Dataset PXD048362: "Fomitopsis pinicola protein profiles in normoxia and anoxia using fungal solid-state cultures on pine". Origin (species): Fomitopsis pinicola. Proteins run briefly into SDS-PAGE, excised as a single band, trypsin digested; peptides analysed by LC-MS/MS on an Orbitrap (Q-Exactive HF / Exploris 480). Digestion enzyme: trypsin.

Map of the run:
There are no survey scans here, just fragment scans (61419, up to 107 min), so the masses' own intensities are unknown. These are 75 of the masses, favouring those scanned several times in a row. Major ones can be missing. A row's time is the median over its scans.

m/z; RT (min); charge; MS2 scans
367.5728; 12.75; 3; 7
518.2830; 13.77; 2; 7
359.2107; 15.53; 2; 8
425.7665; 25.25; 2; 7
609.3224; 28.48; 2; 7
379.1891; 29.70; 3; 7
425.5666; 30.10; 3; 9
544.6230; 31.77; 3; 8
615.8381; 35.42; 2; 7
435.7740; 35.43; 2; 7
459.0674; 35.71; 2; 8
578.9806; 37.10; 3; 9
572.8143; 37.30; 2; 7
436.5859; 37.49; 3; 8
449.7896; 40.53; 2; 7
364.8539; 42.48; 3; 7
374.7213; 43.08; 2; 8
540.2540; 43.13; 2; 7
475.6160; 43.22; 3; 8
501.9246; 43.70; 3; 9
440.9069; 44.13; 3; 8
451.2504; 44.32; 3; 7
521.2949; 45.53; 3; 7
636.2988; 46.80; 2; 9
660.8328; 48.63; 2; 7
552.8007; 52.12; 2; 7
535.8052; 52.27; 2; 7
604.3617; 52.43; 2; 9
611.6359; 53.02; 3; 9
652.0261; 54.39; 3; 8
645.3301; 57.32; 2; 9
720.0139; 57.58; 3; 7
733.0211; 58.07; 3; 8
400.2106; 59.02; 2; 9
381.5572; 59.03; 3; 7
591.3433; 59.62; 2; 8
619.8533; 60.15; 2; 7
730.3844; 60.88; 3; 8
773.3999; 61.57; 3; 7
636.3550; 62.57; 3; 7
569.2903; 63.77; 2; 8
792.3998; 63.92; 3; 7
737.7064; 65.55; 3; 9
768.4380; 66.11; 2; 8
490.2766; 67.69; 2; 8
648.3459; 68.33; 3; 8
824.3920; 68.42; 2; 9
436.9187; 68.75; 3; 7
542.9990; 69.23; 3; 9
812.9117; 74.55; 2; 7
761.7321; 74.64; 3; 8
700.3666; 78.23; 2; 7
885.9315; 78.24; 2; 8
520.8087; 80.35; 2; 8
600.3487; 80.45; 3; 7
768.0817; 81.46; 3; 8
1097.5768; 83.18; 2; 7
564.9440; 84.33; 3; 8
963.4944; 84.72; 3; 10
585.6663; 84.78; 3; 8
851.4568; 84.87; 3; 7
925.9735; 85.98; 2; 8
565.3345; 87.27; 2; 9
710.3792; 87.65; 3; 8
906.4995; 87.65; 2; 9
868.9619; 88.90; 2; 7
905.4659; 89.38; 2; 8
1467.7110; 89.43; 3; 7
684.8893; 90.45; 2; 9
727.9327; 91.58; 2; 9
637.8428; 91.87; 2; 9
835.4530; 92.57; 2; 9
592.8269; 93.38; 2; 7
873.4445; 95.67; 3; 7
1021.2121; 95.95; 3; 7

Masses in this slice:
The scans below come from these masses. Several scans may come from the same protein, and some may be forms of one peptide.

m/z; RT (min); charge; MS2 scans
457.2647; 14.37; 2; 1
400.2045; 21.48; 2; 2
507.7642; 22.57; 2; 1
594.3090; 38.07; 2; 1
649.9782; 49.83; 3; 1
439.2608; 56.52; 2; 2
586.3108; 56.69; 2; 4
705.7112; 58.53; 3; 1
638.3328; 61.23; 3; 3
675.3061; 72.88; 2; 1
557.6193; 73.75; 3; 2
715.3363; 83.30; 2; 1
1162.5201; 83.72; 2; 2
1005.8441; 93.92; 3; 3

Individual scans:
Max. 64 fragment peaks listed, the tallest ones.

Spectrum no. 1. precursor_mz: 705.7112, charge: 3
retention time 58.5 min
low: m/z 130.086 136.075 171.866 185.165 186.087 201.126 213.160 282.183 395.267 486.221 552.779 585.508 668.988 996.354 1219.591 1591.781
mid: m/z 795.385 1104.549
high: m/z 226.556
Annotation: 1104.549: y9; 552.779: y9^2; 1219.591: y10; 795.385: y14^2; 213.160: b2; 282.183: b3-H2O; 395.267: b4-H2O; 185.165: a2; 486.221: internal-PSSVD
Candidate: LVSLIPSSVDPQHNEVQPR
Reliability: 60%

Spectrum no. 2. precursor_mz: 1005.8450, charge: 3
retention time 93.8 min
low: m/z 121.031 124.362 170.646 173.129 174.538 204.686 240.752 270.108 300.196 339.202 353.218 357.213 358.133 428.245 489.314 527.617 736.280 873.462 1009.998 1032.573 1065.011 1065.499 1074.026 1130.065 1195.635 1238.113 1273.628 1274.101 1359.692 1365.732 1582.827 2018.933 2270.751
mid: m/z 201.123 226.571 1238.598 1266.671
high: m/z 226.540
Annotation: 489.314: y4; 1032.573: y9; 1195.635: y10; 1266.671: y11; 1365.732: y12; 1130.065: y20^2; 1238.113: y22^2; 1273.628: y23^2; 201.123: b2; 300.196: b3; 357.213: b4; 1065.011: y19-NH3^2; 339.202: b4-H2O; 173.129: a2
Candidate: SLVGIASEIQGTDYSEVAYESVLDKVSR
Reliability: 90%

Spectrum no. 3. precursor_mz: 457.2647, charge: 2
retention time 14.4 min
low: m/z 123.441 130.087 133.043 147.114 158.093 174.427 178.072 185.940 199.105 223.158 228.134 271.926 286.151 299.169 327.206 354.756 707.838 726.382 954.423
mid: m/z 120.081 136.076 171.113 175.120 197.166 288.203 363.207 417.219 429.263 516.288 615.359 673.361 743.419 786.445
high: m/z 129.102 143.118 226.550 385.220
Annotation: 175.120: y1; 417.219: y3; 516.288: y4; 615.359: y5; 743.419: y6; 171.113: b2; 299.169: b3; 158.093: y1-NH3; 143.118: a2; 327.206: internal-VQV
Candidate: AVQVVQNR
Reliability: 98%

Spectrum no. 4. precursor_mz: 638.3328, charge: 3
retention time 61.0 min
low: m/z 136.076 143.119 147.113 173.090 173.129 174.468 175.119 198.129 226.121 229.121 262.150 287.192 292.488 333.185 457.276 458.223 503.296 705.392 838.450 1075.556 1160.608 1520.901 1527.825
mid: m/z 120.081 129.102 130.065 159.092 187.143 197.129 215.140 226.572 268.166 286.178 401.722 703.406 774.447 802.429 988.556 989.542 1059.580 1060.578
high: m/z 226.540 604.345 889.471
Annotation: 147.113: y1; 705.392: y6; 802.429: y7; 401.722: y7^2; 889.471: y8; 1075.556: y9; 457.276: b4; 604.345: b5; 838.450: b7; 129.102: y1-H2O; 226.121: b2-NH3; 120.081: imm(F); 159.092: imm(W)
Candidate: NKITFFSWSPDDSKIK
Reliability: 90%
Apparently also in the isolation window: ITAVDAVTAVASR [z=2] - 175.119: y1; 215.140: b2; 286.178: b3; 503.296: y5; 774.447: y8; 1059.580: y11

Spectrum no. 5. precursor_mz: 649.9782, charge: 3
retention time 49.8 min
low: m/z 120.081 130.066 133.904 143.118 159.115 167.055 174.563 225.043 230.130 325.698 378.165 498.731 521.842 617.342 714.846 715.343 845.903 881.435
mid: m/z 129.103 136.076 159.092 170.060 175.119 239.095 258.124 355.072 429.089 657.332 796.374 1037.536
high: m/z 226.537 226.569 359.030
Annotation: 175.119: y1; 617.342: y6; 1037.536: y9; 657.332: y11^2; 714.846: y12^2; 796.374: y13^2; 845.903: y14^2; 881.435: y15^2; 258.124: b2; 230.130: a2; 378.165: internal-VYD; 120.081: imm(F); 136.076: imm(Y); 159.092: imm(W); 715.343: y12^2 isotope
Candidate: WAVYDFEYEKEGAGKR
Reliability: 99%

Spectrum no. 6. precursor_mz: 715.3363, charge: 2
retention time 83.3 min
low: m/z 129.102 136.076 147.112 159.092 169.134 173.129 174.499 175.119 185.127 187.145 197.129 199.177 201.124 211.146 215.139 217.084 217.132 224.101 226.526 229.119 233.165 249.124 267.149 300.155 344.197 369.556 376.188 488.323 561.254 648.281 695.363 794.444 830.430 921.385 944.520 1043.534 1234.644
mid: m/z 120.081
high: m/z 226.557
Annotation: 147.112: y1; 561.254: y5; 648.281: y6; 921.385: y8; 215.139: b2; 129.102: y1-H2O; 197.129: b2-H2O; 344.197: b3-H2O; 187.145: a2; 120.081: imm(F); 159.092: imm(W)
Candidate: ITFFSWSPDDSK
Reliability: 90%

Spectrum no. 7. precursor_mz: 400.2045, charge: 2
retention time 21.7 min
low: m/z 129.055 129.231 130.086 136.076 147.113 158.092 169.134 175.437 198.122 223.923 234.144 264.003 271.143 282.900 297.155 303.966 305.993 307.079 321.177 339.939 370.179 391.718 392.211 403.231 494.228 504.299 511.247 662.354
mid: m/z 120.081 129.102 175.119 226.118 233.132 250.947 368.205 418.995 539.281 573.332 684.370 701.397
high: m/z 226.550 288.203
Annotation: 147.113: y1; 234.144: y2; 321.177: y3; 392.211: y4; 539.281: y5; 129.102: y1-H2O; 130.086: y1-NH3; 233.132: a2; 368.205: p-CH4SO^2; 120.081: imm(F)
Candidate: M(ox)LFASSK
Reliability: 99%

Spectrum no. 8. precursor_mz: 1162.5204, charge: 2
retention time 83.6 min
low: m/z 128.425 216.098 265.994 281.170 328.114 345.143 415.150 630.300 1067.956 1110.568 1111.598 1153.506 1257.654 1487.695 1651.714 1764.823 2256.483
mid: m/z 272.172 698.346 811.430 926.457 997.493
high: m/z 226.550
Annotation: 272.172: y2; 698.346: y6; 811.430: y7; 926.457: y8; 997.493: y9; 1110.568: y10; 1257.654: y11; 1487.695: y13; 1764.823: y15; 216.098: b2; 345.143: b3; 328.114: b3-NH3; 415.150: b4-NH3; 1153.506: p-H2O^2
Candidate: QSESQNYDDFLADLPEAEPR
Reliability: 99%

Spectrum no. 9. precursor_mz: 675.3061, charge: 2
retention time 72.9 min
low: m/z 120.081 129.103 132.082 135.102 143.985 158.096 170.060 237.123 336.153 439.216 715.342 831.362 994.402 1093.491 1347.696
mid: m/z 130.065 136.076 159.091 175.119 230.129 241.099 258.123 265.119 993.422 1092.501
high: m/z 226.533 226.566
Annotation: 439.216: y3; 715.342: y5; 993.422: y7; 1092.501: y8; 258.123: b2; 129.103: y1-H2O; 230.129: a2; 120.081: imm(F); 136.076: imm(Y); 159.091: imm(W)
Candidate: WAVYDFEYEK
Reliability: 90%

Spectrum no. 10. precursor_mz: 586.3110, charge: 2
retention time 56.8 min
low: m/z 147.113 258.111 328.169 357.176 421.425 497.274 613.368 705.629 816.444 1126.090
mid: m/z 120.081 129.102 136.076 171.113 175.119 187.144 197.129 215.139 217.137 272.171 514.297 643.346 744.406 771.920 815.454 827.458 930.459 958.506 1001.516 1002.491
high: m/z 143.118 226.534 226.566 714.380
Annotation: 175.119: y1; 272.171: y2; 613.368: y5; 744.406: y6; 815.454: y7; 930.459: y8; 1001.516: y9; 171.113: b2; 357.176: b4; 143.118: a2; 258.111: internal-ADA
Candidate: AVADAMEVIPR
Reliability: 98%

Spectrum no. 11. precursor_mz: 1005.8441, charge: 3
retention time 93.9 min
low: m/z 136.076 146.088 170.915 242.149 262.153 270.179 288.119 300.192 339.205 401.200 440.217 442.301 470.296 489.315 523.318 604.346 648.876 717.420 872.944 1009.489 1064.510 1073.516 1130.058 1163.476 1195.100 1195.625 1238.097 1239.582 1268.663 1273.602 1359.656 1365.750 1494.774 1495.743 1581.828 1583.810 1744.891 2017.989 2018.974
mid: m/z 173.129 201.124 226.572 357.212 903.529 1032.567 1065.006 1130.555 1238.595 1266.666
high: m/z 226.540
The same precursor as scan 2 and at about the same time. Recurring here: that scan's y4, y9, y10, y11, y12, y20^2, y22^2 and y23^2.
Annotation: 262.153: y2; 489.315: y4; 604.346: y5; 717.420: y6; 903.529: y8; 1032.567: y9; 1195.625: y10; 1266.666: y11; 1365.750: y12; 1494.774: y13; 1581.828: y14; 1744.891: y15; 872.944: y15^2; 2017.989: y18; 1009.489: y18^2; 1073.516: y19^2; 1130.058: y20^2; 1238.097: y22^2; 1273.602: y23^2; 201.124: b2; 300.192: b3; 357.212: b4; 470.296: b5; 1064.510: y19-H2O^2; 1065.006: y19-NH3^2; 339.205: b4-H2O; 523.318: b6-H2O; 173.129: a2; 442.301: a5; 242.149: internal-IQ; 270.179: internal-LVG; 288.119: internal-ASE; 401.200: internal-IASE; 136.076: imm(Y); 1130.555: y20^2 isotope; 1238.595: y22^2 isotope
Candidate: SLVGIASEIQGTDYSEVAYESVLDKVSR
Reliability: 99%

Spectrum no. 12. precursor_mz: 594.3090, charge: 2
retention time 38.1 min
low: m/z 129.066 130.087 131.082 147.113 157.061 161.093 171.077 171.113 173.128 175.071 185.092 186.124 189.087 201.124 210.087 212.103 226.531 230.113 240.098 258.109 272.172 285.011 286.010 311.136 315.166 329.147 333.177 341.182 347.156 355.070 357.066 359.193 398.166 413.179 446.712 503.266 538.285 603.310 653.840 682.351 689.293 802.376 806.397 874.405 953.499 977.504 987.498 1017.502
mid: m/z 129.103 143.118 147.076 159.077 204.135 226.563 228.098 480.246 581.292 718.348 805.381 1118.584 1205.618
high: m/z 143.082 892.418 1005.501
Annotation: 272.172: y2; 1017.502: y9; 171.113: b2; 953.499: y9-CH4SO; 143.118: a2
Candidate: AVADAM(ox)EVIPR
Reliability: 50%
Other possibilities: VAIWDLDNNK (20%)
Different peptides fit this precursor.

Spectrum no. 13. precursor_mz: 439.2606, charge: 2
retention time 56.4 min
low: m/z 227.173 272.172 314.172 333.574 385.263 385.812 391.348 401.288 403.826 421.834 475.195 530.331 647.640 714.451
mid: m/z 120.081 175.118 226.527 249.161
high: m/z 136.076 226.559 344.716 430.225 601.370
Annotation: 175.118: y1; 401.288: y3; 530.331: y4; 601.370: y5; 714.451: y6; 249.161: a2; 314.172: internal-LAE; 136.076: imm(Y)
Candidate: YLAELLR
Reliability: 99%

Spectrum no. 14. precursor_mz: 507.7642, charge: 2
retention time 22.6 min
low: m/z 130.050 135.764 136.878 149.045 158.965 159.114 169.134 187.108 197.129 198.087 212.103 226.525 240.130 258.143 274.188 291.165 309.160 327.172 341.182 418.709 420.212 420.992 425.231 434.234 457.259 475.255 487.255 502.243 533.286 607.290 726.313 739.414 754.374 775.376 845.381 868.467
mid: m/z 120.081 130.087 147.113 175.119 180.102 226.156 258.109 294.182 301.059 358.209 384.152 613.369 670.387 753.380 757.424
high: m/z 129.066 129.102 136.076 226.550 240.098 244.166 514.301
Annotation: 147.113: y1; 244.166: y2; 358.209: y3; 514.301: y5; 613.369: y6; 670.387: y7; 757.424: y8; 130.050: b1; 258.109: b2; 129.102: y1-H2O; 130.087: y1-NH3; 226.156: y2-H2O; 341.182: y3-NH3; 739.414: y8-H2O; 868.467: y9-NH3; 434.234: y9-H2O^2; 240.098: b2-H2O; 384.152: b4-H2O
Candidate: (ac)-SQSGVGVNPK
Reliability: 99%

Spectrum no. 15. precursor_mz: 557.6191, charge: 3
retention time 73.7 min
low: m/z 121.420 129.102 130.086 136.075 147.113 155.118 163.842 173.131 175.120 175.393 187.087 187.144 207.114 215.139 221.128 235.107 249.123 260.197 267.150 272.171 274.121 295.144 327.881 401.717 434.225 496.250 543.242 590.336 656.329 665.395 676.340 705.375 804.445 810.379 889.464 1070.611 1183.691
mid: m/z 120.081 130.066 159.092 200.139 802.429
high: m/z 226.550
Relative to scan 6, the neutral mass is about 241.18 Da heavier. Shared peaks include that scan's b2 and y1. Shifted by that mass: scan 6's y5 to 802.429 (y7 here), y6 to 889.464 (y8 here).
Annotation: 147.113: y1; 260.197: y2; 705.375: y6; 802.429: y7; 401.717: y7^2; 889.464: y8; 215.139: b2; 129.102: y1-H2O; 130.086: y1-NH3; 187.144: a2; 543.242: internal-PDDSK; 656.329: internal-PDDSKI; 120.081: imm(F); 159.092: imm(W)
Candidate: ITFFSWSPDDSKIK
Reliability: 90%

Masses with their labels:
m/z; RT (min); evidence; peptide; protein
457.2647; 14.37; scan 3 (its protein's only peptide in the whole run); AVQVVQNR; Aldo/keto reductase (A0A165KSV7) (rests on one peptide)
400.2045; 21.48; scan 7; M(ox)LFASSK; Cofilin (S8DWI5)
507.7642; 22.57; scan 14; (ac)-SQSGVGVNPK; Cofilin (S8DWI5)
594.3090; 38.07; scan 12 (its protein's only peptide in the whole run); AVADAM(ox)EVIPR (only a guess); T-complex protein 1 subunit gamma (A0A165THD1), if the peptide is right (rests on one peptide)
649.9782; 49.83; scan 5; WAVYDFEYEKEGAGKR; Cofilin (S8DWI5)
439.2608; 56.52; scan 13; YLAELLR; Actin-like ATPase domain-containing protein (S8FRN3)
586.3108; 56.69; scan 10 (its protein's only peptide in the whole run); AVADAMEVIPR; T-complex protein 1 subunit gamma (A0A165THD1) (rests on one peptide)
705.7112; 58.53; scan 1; LVSLIPSSVDPQHNEVQPR (uncertain); Actin-like ATPase domain-containing protein (S8FRN3), if the peptide is right
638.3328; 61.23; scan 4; NKITFFSWSPDDSKIK; Cofilin (S8DWI5)
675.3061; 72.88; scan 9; WAVYDFEYEK; Cofilin (S8DWI5)
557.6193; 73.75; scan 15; ITFFSWSPDDSKIK; Cofilin (S8DWI5)
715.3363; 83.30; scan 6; ITFFSWSPDDSK; Cofilin (S8DWI5)
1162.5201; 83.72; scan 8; QSESQNYDDFLADLPEAEPR; Cofilin (S8DWI5)
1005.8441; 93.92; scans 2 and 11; SLVGIASEIQGTDYSEVAYESVLDKVSR; Cofilin (S8DWI5)

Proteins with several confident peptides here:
- Scans 2, 4, 5, 6, 7, 8, 9, 11, 14 and 15: 9 peptides of Cofilin (FOMPIDRAFT_1024976, S8DWI5, Fomitopsis schrenkii). These scans cover residues 2-11, 44-95, 98-104 and 110-137 of its 140 residues.